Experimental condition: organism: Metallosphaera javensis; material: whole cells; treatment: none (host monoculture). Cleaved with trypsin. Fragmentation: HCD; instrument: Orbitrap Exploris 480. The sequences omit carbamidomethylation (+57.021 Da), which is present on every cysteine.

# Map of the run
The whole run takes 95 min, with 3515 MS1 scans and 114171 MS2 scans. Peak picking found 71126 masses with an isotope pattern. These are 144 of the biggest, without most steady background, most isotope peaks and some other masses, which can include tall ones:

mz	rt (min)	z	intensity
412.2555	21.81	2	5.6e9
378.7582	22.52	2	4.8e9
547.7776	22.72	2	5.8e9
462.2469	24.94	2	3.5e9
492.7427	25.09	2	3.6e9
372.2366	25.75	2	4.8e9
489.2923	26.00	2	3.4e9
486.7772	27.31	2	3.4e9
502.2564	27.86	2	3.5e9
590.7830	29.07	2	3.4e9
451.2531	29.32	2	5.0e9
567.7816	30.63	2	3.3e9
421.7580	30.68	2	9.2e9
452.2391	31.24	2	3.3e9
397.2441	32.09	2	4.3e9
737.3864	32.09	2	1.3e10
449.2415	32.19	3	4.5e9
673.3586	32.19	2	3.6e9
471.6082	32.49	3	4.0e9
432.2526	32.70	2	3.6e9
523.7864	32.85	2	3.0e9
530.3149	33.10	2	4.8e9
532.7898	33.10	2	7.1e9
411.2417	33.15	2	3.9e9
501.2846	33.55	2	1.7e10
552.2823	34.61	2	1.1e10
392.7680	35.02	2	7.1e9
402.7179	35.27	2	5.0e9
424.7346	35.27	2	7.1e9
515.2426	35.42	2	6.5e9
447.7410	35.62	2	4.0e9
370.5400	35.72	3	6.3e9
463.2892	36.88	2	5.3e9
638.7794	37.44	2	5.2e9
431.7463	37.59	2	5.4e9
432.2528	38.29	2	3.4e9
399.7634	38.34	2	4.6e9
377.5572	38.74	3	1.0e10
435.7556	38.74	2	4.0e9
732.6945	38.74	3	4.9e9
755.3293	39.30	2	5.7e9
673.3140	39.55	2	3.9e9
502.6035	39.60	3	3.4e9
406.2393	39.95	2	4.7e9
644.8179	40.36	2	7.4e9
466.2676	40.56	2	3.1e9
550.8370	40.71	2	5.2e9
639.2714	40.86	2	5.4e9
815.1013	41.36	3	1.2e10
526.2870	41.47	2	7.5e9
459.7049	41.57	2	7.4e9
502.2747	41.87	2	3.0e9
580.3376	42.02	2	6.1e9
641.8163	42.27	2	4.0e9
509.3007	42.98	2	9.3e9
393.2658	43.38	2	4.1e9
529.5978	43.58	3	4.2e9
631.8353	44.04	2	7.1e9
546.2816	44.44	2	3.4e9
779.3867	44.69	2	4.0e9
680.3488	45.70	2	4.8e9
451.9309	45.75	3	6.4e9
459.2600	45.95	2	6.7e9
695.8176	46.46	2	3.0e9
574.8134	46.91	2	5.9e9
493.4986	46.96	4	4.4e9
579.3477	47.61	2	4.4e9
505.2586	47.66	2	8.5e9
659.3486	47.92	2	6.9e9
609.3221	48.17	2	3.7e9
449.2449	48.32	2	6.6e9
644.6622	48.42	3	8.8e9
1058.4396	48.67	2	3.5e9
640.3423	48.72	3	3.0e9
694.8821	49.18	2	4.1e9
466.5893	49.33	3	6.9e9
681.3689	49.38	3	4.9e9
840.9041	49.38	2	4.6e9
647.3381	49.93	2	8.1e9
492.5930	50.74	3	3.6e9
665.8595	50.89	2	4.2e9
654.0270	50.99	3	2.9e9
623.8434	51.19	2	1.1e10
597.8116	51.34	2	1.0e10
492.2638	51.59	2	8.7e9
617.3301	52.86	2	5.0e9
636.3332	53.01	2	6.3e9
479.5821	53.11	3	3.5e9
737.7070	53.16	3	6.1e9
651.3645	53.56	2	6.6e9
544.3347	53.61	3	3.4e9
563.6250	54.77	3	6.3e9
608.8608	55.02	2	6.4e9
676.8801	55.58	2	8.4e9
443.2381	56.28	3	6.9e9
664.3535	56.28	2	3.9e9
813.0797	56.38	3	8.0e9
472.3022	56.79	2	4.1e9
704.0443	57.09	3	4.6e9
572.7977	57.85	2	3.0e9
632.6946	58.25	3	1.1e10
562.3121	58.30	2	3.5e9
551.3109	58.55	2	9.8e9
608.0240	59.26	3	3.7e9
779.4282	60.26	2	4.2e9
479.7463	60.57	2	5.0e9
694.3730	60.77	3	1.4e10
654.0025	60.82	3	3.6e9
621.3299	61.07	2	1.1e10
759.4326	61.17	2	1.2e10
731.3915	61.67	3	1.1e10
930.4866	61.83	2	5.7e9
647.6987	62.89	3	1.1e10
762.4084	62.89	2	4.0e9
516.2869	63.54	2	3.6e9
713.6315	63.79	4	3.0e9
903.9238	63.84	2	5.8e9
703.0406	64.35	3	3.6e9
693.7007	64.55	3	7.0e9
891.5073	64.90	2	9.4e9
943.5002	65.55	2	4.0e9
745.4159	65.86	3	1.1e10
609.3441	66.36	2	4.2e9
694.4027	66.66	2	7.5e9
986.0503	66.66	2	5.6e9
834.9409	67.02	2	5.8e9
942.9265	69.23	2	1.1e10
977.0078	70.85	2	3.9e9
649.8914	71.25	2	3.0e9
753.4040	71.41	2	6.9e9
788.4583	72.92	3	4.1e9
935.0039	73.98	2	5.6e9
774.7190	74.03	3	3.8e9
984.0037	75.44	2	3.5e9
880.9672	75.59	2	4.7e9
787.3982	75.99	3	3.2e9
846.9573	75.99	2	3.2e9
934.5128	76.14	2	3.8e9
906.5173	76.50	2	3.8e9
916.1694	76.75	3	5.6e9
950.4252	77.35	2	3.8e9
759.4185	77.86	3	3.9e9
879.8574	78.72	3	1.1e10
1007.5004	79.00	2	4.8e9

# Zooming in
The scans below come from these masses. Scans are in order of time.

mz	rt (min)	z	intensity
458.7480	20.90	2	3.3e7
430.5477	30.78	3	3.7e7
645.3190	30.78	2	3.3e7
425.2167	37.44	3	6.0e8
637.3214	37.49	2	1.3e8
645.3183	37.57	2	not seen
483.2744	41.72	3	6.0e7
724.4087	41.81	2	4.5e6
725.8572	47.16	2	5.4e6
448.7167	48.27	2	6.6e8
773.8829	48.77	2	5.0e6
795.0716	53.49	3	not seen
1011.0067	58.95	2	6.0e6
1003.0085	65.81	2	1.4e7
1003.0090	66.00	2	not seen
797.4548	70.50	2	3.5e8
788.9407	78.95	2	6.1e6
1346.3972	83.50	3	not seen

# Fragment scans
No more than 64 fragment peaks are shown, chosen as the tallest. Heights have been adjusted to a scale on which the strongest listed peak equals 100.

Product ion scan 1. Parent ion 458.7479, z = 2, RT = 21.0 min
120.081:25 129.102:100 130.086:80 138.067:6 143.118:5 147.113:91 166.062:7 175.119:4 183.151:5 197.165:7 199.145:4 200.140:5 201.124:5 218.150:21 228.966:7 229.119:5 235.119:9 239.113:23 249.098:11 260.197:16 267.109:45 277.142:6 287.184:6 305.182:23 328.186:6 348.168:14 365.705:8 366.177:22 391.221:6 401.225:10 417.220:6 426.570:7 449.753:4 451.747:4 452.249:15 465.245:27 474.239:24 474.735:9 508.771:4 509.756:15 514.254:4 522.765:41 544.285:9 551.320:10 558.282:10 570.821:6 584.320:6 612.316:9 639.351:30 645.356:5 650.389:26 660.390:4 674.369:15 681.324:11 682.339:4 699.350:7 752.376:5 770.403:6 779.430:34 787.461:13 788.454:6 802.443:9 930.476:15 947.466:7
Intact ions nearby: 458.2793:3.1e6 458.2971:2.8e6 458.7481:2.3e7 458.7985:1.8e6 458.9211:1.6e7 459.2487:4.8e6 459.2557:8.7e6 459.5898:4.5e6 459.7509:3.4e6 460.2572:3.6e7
Peak annotations:
immonium F: 120.081
y1-H2O: 129.102
y1-NH3: 130.086
y1: 147.113
int VV: 199.145
y2-H2O: 200.140
y2-NH3: 201.124
y2: 218.150
int EV: 229.119
a2: 239.113
b2-H2O: 249.098
b2: 267.109
y3: 305.182
int EVV: 328.186
b3-H2O: 348.168
b3: 366.177
y4: 452.249
b4: 465.245
y5: 551.320
a5: 584.320
b5: 612.316
y6: 650.389
b6: 699.350
b7-H2O: 752.376
y7: 779.430
Best candidate: HEVVFSAK (confidence 99%)

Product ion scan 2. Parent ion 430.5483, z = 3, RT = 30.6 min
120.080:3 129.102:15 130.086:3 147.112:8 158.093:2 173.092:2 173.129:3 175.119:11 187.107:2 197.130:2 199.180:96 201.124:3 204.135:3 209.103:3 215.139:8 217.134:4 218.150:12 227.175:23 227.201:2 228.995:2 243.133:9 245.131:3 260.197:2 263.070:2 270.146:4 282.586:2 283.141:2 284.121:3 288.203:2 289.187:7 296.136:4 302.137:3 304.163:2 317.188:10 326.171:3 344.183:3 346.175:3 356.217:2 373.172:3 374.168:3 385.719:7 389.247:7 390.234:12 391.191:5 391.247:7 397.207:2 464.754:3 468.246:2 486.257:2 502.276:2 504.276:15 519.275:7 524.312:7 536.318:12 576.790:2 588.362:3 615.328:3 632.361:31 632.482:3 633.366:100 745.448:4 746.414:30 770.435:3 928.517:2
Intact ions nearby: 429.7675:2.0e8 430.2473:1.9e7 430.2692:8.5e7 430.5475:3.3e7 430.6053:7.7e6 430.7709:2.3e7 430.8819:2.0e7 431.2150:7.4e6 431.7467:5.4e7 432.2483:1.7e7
Peak annotations:
immonium F: 120.080
y1-NH3: 158.093
y1: 175.119
b2: 263.070
y2: 288.203
int SAH: 296.136
int DVS: 302.137
y5++: 317.188
int PFT: 346.175
int DVSA: 373.172
y6++: 385.719
y3: 389.247
y8++: 464.754
y4: 536.318
y5: 633.366
y6: 770.435
Best candidate: M(ox)DVSAHPFTIR (confidence 99%)

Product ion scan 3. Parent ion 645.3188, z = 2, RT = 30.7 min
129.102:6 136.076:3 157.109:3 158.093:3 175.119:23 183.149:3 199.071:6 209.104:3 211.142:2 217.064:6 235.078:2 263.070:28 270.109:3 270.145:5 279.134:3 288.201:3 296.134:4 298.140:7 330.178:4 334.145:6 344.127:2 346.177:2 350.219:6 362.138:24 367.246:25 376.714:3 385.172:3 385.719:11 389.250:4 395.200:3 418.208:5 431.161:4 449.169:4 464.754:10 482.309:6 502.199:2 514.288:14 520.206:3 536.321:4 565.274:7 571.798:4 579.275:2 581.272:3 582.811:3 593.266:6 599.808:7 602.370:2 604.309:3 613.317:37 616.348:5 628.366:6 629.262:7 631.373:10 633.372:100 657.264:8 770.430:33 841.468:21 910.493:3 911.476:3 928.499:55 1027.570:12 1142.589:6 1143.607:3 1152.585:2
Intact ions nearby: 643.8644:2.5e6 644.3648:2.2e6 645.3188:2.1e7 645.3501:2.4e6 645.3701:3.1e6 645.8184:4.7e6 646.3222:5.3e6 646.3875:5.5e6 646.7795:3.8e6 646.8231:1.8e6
The same neutral mass as scan 2, in a different charge state and at about the same time. Recurring here: scan 2's y1, y2, y3, y4, y5, y6, y6++ and y8++.
Peak annotations:
y1-H2O: 157.109
y1-NH3: 158.093
y1: 175.119
b2-CH4SO: 199.071
int AH: 209.104
a2: 235.078
b2: 263.070
y2: 288.201
int SAH: 296.134
b3-CH4SO: 298.140
a3: 334.145
b3-H2O: 344.127
int PFT: 346.177
b3: 362.138
y6-H2O++: 376.714
b4-CH4SO: 385.172
y6++: 385.719
y3: 389.250
int VSAH: 395.200
b4-H2O: 431.161
b4: 449.169
y8++: 464.754
b5-H2O: 502.199
y9++: 514.288
b5: 520.206
y4: 536.321
y10++: 571.798
b6-CH4SO: 593.266
parent-CH4SO++: 613.317
y5-NH3: 616.348
y5: 633.372
b6: 657.264
y6: 770.430
y7: 841.468
y8-H2O: 910.493
y8-NH3: 911.476
y8: 928.499
y9: 1027.570
y10: 1142.589
Best candidate: M(ox)DVSAHPFTIR (confidence 99%)

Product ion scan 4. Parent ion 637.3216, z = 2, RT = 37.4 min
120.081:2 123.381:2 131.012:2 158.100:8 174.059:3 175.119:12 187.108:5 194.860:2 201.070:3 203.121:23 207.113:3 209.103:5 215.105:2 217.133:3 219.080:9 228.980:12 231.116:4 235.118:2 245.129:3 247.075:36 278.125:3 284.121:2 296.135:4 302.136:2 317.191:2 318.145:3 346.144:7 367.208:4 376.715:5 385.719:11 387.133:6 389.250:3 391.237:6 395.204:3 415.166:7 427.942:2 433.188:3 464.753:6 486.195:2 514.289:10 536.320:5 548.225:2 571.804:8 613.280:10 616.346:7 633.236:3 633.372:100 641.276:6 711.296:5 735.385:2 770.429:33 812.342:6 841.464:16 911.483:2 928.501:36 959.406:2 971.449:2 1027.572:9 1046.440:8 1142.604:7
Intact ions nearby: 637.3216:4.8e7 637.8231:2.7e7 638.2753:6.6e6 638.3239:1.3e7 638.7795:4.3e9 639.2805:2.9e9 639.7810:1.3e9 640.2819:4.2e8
Against scan 3, this peptide measures about 15.99 Da lighter. Recurring here: that scan's y6++, y7, y8, y8++, y9, y9++, y10 and y10++. Moved by the same mass: that scan's b2 to 247.075, b3 to 346.144, b6 to 641.276.
Peak annotations:
immonium F: 120.081
y1: 175.119
int VS: 187.108
int AH: 209.103
int DV: 215.105
int PF-CO: 217.133
a2: 219.080
int HP: 235.118
int PF: 245.129
b2: 247.075
int SAH-H2O: 278.125
int SAH: 296.135
int DVS: 302.136
y5++: 317.191
a3: 318.145
b3: 346.144
y6-H2O++: 376.715
y6++: 385.719
y3: 389.250
int VSAH: 395.204
b4-H2O: 415.166
y8++: 464.753
b5-H2O: 486.195
y9++: 514.289
y4: 536.320
y10++: 571.804
a6: 613.280
y5-NH3: 616.346
y5: 633.372
b6: 641.276
y6: 770.429
y7: 841.464
y8-NH3: 911.483
y8: 928.501
y9: 1027.572
y10: 1142.604
Best candidate: MDVSAHPFTIR (confidence 99%)

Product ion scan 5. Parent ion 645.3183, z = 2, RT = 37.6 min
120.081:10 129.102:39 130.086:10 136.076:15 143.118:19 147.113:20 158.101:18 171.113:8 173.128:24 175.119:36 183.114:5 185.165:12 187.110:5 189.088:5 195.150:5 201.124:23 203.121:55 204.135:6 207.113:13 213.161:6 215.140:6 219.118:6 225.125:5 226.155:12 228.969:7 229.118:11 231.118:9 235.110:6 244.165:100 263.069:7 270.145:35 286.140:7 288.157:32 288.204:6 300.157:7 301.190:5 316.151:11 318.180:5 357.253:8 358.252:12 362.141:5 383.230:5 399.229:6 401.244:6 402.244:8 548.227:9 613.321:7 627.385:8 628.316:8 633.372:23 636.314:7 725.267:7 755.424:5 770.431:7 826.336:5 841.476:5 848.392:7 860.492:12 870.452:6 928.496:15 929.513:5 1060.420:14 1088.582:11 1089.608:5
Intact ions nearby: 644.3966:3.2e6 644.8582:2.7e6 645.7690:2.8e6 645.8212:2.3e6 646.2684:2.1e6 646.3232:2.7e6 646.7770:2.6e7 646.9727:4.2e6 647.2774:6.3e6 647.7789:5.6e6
Same precursor as scan 3, but 7 min later. The peaks in common include scan 3's b2, b3, y1, y2, y5, y6, y7 and y8.
Peak annotations:
immonium F: 120.081
y1: 175.119
b2: 263.069
y2: 288.204
b3: 362.141
parent-CH4SO++: 613.321
y5: 633.372
parent-H2O++: 636.314
y6: 770.431
y7: 841.476
y8: 928.496
Best candidate: M(ox)DVSAHPFTIR (confidence 90%)

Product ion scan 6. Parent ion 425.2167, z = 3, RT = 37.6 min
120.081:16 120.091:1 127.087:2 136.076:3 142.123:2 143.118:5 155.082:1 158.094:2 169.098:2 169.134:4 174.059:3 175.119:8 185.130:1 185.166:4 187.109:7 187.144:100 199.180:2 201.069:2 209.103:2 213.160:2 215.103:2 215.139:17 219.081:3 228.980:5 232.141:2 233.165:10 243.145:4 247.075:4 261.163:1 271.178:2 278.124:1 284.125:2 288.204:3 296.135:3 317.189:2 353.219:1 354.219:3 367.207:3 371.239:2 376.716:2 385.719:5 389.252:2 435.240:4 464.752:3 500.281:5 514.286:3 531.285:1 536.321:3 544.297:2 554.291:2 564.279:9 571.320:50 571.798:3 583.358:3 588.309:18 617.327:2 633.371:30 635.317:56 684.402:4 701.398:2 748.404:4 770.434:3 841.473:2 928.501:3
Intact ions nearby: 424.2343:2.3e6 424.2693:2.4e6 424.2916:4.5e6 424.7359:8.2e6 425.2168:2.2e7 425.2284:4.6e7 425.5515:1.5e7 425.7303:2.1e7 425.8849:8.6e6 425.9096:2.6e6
Same neutral mass as scan 4, at another charge and at about the same time. Recurring here: scan 4's y5++, y6, y6++, y7, y8, y8++, y9++ and y10++.
Peak annotations:
immonium F: 120.081
y1-NH3: 158.094
y1: 175.119
a2: 219.081
b2: 247.075
y2-NH3: 271.178
int SAH-H2O: 278.124
y2: 288.204
int SAH: 296.135
y5++: 317.189
y3-H2O: 371.239
y6-H2O++: 376.716
y6++: 385.719
y3: 389.252
y8++: 464.752
y9++: 514.286
y4: 536.321
y10++: 571.798
y5: 633.371
y6: 770.434
y7: 841.473
y8: 928.501
Best candidate: MDVSAHPFTIR (confidence 99%)
Looks chimeric with: TLAEM(ox)LR, 2+, precursor 425.23. Ions: b2 215.139, y3 435.240, y4 564.279, y5 635.317, y6 748.404

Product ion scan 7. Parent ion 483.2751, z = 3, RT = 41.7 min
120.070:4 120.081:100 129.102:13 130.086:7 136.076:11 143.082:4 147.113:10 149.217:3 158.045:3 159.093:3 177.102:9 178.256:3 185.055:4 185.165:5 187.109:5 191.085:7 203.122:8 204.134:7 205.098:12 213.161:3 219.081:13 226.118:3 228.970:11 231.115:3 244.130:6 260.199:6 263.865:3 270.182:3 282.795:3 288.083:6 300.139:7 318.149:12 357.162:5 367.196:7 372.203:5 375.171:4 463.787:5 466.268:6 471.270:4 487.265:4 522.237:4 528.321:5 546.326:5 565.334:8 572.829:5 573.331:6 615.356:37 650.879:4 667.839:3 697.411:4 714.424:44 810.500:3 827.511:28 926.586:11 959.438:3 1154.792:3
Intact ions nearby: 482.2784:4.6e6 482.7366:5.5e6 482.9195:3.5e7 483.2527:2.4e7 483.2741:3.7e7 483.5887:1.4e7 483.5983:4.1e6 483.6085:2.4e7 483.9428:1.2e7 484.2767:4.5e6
Peak annotations:
immonium F: 120.081
y1-H2O: 129.102
y1-NH3: 130.086
y1: 147.113
a2: 177.102
int VI-CO: 185.165
int VS: 187.109
int SM-CO: 191.085
int MV-CO: 203.122
b2: 205.098
int VI: 213.161
int SM: 219.081
int GVS-H2O: 226.118
int MV: 231.115
int GVS: 244.130
int VSM-H2O: 300.139
int VSM: 318.149
int GVSM: 375.171
y8++: 463.787
int VSQR: 471.270
b5: 522.237
y4: 528.321
y10++: 572.829
y10++ M+1: 573.331
y5: 615.356
y12++: 650.879
y6: 714.424
y7: 827.511
y8: 926.586
Best candidate: FGVSMVIVSQRPK (confidence 99%)

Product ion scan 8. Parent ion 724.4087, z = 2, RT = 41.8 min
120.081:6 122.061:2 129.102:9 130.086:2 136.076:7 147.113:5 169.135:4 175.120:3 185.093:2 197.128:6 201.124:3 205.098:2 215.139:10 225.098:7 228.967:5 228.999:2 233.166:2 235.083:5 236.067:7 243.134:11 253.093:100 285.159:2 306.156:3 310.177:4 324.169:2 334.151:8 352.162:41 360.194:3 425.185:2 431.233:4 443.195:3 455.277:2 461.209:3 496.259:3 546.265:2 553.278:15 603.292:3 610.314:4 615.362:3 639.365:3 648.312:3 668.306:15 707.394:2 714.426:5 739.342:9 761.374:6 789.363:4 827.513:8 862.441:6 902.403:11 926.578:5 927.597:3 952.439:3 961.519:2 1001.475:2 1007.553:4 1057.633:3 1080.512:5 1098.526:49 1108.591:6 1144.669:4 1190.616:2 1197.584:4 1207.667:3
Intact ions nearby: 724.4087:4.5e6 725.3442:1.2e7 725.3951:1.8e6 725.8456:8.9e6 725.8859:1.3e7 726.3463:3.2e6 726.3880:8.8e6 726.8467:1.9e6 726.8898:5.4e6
Same neutral mass as scan 7, at another charge and at about the same time. Recurring here: that scan's b2, y1, y5, y6, y7 and y8.
Peak annotations:
immonium F: 120.081
y1-H2O: 129.102
y1-NH3: 130.086
y1: 147.113
b2: 205.098
y8-NH3++: 455.277
b6-H2O: 603.292
y5: 615.362
y6: 714.426
y7: 827.513
y8: 926.578
y9: 1057.633
y10: 1144.669
Best candidate: FGVSMVIVSQRPK (confidence 90%)

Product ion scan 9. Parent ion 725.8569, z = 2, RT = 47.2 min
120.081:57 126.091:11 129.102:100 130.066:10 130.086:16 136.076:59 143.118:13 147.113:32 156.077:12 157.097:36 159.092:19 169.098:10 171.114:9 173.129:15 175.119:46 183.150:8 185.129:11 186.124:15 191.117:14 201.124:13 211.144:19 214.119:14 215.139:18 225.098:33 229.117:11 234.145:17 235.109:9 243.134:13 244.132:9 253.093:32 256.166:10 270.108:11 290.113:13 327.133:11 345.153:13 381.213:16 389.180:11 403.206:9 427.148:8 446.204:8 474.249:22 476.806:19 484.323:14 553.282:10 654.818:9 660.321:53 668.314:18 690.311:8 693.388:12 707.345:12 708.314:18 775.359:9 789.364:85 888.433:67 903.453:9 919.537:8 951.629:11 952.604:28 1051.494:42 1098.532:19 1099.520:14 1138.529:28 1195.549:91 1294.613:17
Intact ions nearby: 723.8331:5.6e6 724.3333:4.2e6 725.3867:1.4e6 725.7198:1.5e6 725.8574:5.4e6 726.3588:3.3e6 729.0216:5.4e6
Peak annotations:
a2: 129.102
immonium Y: 136.076
b2: 157.097
immonium W: 159.092
y1: 175.119
int VE-CO: 201.124
int VE: 229.117
int VGS: 244.132
b3: 256.166
y3: 403.206
y5: 660.321
y6: 789.364
y7: 888.433
y8: 1051.494
y9: 1138.529
y10: 1195.549
y11: 1294.613
Best candidate: GVVGSYVEWANNR (confidence 99%)

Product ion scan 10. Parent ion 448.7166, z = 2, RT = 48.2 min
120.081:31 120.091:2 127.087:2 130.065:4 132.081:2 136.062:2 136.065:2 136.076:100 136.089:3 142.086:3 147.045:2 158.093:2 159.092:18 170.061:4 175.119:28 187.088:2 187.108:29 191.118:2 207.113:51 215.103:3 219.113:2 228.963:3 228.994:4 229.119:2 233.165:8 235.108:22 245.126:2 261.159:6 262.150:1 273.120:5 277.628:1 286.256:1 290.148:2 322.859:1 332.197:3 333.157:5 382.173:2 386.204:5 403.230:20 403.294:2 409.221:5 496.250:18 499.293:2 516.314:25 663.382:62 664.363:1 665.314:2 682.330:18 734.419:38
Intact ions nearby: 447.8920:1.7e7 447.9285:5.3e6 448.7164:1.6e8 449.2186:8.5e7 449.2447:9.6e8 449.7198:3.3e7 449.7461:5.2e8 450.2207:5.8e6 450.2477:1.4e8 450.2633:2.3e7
Peak annotations:
immonium F: 120.081
y1-NH3: 158.093
immonium W: 159.092
y1: 175.119
a2: 187.108
b2: 215.103
y2-NH3: 245.126
y2: 262.150
y5-NH3++: 333.157
y3: 409.221
y4: 496.250
y5-NH3: 665.314
y5: 682.330
Best candidate: DVWSFSR (confidence 80%); alternatively anything else (confidence 20%)
Looks chimeric with: YAFLLDR, 2+, precursor 449.24. Ions: b2 235.108, y2 290.148, y3 403.230, y4 516.314, y5 663.382, y6 734.419

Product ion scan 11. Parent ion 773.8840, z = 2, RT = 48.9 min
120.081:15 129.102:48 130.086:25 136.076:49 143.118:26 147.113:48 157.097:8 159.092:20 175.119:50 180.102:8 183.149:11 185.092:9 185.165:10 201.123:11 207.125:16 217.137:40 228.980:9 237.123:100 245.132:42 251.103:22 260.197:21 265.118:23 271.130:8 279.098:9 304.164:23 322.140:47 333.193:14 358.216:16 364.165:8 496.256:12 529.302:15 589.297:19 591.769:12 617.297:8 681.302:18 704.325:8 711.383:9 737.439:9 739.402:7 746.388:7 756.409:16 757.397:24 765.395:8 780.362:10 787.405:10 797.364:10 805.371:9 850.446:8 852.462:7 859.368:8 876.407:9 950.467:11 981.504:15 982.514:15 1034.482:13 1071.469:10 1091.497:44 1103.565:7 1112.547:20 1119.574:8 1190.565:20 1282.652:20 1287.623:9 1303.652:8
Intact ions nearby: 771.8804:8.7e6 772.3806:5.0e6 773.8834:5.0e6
Peak annotations:
y1-H2O: 129.102
y1-NH3: 130.086
immonium Y: 136.076
y1: 147.113
immonium W: 159.092
a2: 237.123
b2: 265.118
b3: 322.140
y2: 333.193
y3: 496.256
y5: 737.439
y6: 852.462
y7: 981.504
y7 M+1: 982.514
b9-NH3: 1034.482
y8: 1112.547
y10: 1282.652
Best candidate: TYGLMEDKLYWK (confidence 99%)

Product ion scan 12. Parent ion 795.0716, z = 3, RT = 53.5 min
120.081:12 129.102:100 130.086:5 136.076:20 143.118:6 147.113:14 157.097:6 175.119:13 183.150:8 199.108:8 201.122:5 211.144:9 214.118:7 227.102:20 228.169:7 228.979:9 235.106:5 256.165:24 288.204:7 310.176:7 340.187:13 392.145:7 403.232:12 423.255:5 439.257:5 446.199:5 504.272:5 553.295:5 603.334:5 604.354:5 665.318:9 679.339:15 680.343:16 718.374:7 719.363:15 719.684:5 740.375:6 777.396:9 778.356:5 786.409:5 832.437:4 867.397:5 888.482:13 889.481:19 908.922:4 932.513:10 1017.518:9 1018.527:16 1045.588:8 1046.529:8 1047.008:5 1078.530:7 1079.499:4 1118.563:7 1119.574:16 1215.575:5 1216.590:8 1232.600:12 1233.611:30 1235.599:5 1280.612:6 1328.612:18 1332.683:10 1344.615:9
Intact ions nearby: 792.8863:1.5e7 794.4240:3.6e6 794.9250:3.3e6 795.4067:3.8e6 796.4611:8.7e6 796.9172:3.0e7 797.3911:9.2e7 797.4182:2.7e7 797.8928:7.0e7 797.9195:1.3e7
Peak annotations: none
Best candidate: unidentified
Part of the spectrum fits: VGVVNTEGLDVSEIR, 2+, precursor 793.92. Ions: b2 157.097, y1 175.119, b3 256.165, y2 288.204, y6 718.374, y8 888.482, y9 1017.518, y10 1118.563

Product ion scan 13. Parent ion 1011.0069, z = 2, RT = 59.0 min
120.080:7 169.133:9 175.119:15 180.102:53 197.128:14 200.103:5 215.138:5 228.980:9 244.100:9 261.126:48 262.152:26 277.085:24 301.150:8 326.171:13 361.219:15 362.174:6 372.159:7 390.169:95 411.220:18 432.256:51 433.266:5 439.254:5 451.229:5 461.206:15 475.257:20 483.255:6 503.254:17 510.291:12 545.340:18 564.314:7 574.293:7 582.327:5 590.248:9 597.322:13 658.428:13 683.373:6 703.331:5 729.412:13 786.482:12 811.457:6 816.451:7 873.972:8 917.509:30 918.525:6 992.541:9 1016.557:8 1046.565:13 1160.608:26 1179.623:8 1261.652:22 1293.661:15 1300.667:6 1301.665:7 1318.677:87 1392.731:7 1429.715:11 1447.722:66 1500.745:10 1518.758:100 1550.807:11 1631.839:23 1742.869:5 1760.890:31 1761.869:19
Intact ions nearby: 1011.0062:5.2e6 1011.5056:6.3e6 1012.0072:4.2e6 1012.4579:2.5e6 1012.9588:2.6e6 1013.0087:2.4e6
Peak annotations:
y1: 175.119
b2-CH4SO: 197.128
b2: 261.126
y2: 262.152
int M(ox)E: 277.085
b3-CH4SO: 326.171
y3: 361.219
a3: 362.174
b3-H2O: 372.159
b3: 390.169
y4: 432.256
b4-CH4SO: 439.254
int M(ox)EIA: 461.206
a4: 475.257
b4: 503.254
b5-CH4SO: 510.291
y5: 545.340
b5: 574.293
y6: 658.428
b6: 703.331
y7: 786.482
y9: 1046.565
y10: 1160.608
y11: 1261.652
y12-H2O: 1300.667
y12-H2O M+1: 1301.665
y12: 1318.677
y13-H2O: 1429.715
y13: 1447.722
y14-H2O: 1500.745
y14: 1518.758
y15: 1631.839
y16-H2O: 1742.869
y16: 1760.890
Best candidate: IM(ox)EIAEGTNEMQLIAVSR (confidence 99%)

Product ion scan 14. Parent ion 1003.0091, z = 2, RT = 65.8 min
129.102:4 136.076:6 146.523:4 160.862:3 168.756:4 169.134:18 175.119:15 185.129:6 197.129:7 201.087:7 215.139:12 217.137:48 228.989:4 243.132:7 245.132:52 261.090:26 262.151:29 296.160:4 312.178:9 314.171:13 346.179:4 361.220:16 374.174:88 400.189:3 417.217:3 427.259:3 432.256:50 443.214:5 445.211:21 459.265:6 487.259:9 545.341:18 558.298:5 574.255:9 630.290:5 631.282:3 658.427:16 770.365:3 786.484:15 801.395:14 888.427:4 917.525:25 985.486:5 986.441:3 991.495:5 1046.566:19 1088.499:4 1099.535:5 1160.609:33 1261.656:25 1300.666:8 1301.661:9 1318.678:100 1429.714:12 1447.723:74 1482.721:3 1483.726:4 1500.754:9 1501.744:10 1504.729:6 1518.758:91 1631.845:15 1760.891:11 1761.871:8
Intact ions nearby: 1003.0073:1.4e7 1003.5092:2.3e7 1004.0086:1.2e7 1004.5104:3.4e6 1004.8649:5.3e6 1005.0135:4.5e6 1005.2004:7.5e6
Compared with scan 13, the neutral mass is about 16.00 Da lighter. Shared peaks include scan 13's y9, y10, y11, y12, y13, y14, y15 and y16. Shifted by that mass: that scan's b2 to 245.132, b3 to 374.174, b4 to 487.259, b5 to 558.298.
Peak annotations:
y1: 175.119
int IA: 185.129
int AE: 201.087
int EI-CO: 215.139
a2: 217.137
int EI: 243.132
b2: 245.132
int ME: 261.090
y2: 262.151
int EIA-H2O: 296.160
int EIA: 314.171
a3: 346.179
y3: 361.220
b3: 374.174
y4: 432.256
int EIAE: 443.214
int MEIA: 445.211
a4: 459.265
b4: 487.259
y5: 545.341
b5: 558.298
y6: 658.427
y7: 786.484
y8: 917.525
y9: 1046.566
b10: 1088.499
y10: 1160.609
y11: 1261.656
y12-H2O: 1300.666
y12-NH3: 1301.661
y12: 1318.678
y13-H2O: 1429.714
y13: 1447.723
y14-H2O: 1500.754
y14-NH3: 1501.744
y14: 1518.758
y15: 1631.845
y16: 1760.891
Best candidate: IMEIAEGTNEMQLIAVSR (confidence 99%)

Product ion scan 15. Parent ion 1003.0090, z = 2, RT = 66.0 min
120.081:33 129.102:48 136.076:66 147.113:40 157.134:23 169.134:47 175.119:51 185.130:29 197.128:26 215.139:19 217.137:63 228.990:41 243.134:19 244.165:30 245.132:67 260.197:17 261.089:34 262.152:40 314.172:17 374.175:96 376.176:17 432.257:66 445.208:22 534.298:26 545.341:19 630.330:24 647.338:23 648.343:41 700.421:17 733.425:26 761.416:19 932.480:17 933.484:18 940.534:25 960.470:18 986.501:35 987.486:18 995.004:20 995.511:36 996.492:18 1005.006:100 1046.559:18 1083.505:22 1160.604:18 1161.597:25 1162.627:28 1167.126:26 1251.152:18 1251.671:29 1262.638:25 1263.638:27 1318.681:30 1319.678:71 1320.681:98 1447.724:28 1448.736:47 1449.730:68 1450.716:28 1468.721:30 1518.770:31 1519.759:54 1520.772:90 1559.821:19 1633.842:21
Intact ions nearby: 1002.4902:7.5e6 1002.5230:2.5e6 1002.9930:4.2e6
Same precursor as scan 14 and at about the same time. Recurring here: scan 14's y2, y4, y5, y9, y10, y12, y13 and y14.
Peak annotations:
y1: 175.119
a2: 217.137
b2: 245.132
y2: 262.152
int EIA: 314.172
b3: 374.175
y4: 432.257
y5: 545.341
y9: 1046.559
y10: 1160.604
y10 M+1: 1161.597
y12: 1318.681
y13: 1447.724
y13 M+1: 1448.736
y13 M+2: 1449.730
y14: 1518.770
Best candidate: IMEIAEGTNEMQLIAVSR (confidence 99%)

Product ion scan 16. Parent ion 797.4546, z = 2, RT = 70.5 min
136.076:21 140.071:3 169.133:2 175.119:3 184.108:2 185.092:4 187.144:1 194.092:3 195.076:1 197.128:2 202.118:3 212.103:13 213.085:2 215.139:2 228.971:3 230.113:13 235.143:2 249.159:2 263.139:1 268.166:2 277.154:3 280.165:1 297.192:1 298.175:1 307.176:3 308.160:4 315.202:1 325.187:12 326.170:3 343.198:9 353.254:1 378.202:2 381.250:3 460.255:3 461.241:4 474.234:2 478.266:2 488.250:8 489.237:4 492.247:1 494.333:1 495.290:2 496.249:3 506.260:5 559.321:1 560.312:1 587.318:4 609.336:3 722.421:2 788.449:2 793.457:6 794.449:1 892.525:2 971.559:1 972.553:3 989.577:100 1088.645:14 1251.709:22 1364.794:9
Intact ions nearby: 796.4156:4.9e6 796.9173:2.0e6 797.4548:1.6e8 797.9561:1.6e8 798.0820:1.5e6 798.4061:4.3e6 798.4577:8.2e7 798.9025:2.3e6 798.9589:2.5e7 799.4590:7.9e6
Peak annotations:
immonium Y: 136.076
int VP-CO: 169.133
y1: 175.119
int TI-CO: 187.144
int VP: 197.128
a2: 202.118
b2-H2O: 212.103
b2-NH3: 213.085
int TI: 215.139
b2: 230.113
int YV-CO: 235.143
int IY-CO: 249.159
int YV: 263.139
int PVA: 268.166
int IY: 277.154
a3: 315.202
b3-H2O: 325.187
b3-NH3: 326.170
b3: 343.198
int TIY: 378.202
int PVAI: 381.250
a4: 478.266
b4-H2O: 488.250
b4-NH3: 489.237
int PVAIL: 494.333
y9++: 495.290
y4: 496.249
b4: 506.260
b5-H2O: 587.318
y5: 609.336
y6: 722.421
parent-H2O++: 788.449
y7: 793.457
y8: 892.525
y9-H2O: 971.559
y9-NH3: 972.553
y9: 989.577
y10: 1088.645
y11: 1251.709
y12: 1364.794
Best candidate: QTIYVPVAILGYTR (confidence 99%)

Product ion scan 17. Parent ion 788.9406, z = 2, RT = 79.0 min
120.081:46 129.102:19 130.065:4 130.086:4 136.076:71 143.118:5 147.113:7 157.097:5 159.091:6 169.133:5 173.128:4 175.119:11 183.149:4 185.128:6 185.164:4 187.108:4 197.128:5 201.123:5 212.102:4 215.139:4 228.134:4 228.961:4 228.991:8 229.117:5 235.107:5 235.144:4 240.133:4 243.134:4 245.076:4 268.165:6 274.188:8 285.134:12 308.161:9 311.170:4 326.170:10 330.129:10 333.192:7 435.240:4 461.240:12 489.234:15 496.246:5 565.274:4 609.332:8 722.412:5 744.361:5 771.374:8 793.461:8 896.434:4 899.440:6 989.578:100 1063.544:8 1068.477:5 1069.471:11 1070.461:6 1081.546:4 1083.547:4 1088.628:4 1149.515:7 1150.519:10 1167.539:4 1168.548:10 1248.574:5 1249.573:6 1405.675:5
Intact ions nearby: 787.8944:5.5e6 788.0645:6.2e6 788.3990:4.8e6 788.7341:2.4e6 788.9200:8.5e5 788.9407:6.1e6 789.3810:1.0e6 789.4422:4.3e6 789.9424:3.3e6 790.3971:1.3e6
Compared with scan 16, this peptide measures about 17.03 Da lighter. The peaks in common include that scan's y1, y4, y5, y6, y7, y9 and y10. Shifted by that mass: scan 16's b3 to 326.170, b4 to 489.234.
Peak annotations:
immonium Y: 136.076
int VP-CO: 169.133
y1: 175.119
int AI: 185.128
int VP: 197.128
int TI: 215.139
int PVA: 268.165
b3-H2O: 308.161
b3: 326.170
a4: 461.240
b4: 489.234
y4: 496.246
y5: 609.332
y6: 722.412
y7: 793.461
y9: 989.578
y10: 1088.628
Best candidate: (pyro)-QTIYVPVAILGYTR (confidence 99%)

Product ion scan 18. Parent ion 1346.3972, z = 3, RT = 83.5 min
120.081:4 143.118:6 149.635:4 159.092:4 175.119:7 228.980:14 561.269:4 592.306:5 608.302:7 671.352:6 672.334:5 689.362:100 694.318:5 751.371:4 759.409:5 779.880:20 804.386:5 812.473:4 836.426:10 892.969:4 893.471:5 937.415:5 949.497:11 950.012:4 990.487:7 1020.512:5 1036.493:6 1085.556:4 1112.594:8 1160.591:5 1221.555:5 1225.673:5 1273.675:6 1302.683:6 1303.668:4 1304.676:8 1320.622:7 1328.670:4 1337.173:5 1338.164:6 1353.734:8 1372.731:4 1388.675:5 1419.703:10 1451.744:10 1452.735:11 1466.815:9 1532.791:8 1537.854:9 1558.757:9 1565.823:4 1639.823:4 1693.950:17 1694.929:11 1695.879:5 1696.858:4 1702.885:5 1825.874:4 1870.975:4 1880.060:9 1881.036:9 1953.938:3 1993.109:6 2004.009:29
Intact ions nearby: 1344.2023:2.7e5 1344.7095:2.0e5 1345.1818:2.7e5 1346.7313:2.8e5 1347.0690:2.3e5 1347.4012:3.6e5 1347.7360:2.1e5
Peak annotations:
immonium F: 120.081
immonium W: 159.092
y1: 175.119
y6: 812.473
b11: 1085.556
y8: 1112.594
y9: 1225.673
y10: 1353.734
y11: 1466.815
y12: 1537.854
b16: 1558.757
y14: 1693.950
y16: 1993.109
Best candidate: LPSVGPQATYAGMDLGILLFLWGVAIQLYHYIVYVR (confidence 90%)

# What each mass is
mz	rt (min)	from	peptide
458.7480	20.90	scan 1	HEVVFSAK
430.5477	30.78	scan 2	M(ox)DVSAHPFTIR
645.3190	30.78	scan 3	M(ox)DVSAHPFTIR
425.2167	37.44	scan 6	MDVSAHPFTIR
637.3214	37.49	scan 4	MDVSAHPFTIR
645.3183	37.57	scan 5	M(ox)DVSAHPFTIR
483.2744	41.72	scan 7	FGVSMVIVSQRPK
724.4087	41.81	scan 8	FGVSMVIVSQRPK
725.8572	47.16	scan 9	GVVGSYVEWANNR
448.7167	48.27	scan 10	DVWSFSR (uncertain)
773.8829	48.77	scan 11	TYGLMEDKLYWK
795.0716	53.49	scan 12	not assigned
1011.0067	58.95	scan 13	IM(ox)EIAEGTNEMQLIAVSR
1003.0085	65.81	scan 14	IMEIAEGTNEMQLIAVSR
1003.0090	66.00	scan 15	IMEIAEGTNEMQLIAVSR
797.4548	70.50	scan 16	QTIYVPVAILGYTR
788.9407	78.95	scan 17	(pyro)-QTIYVPVAILGYTR
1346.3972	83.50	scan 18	LPSVGPQATYAGMDLGILLFLWGVAIQLYHYIVYVR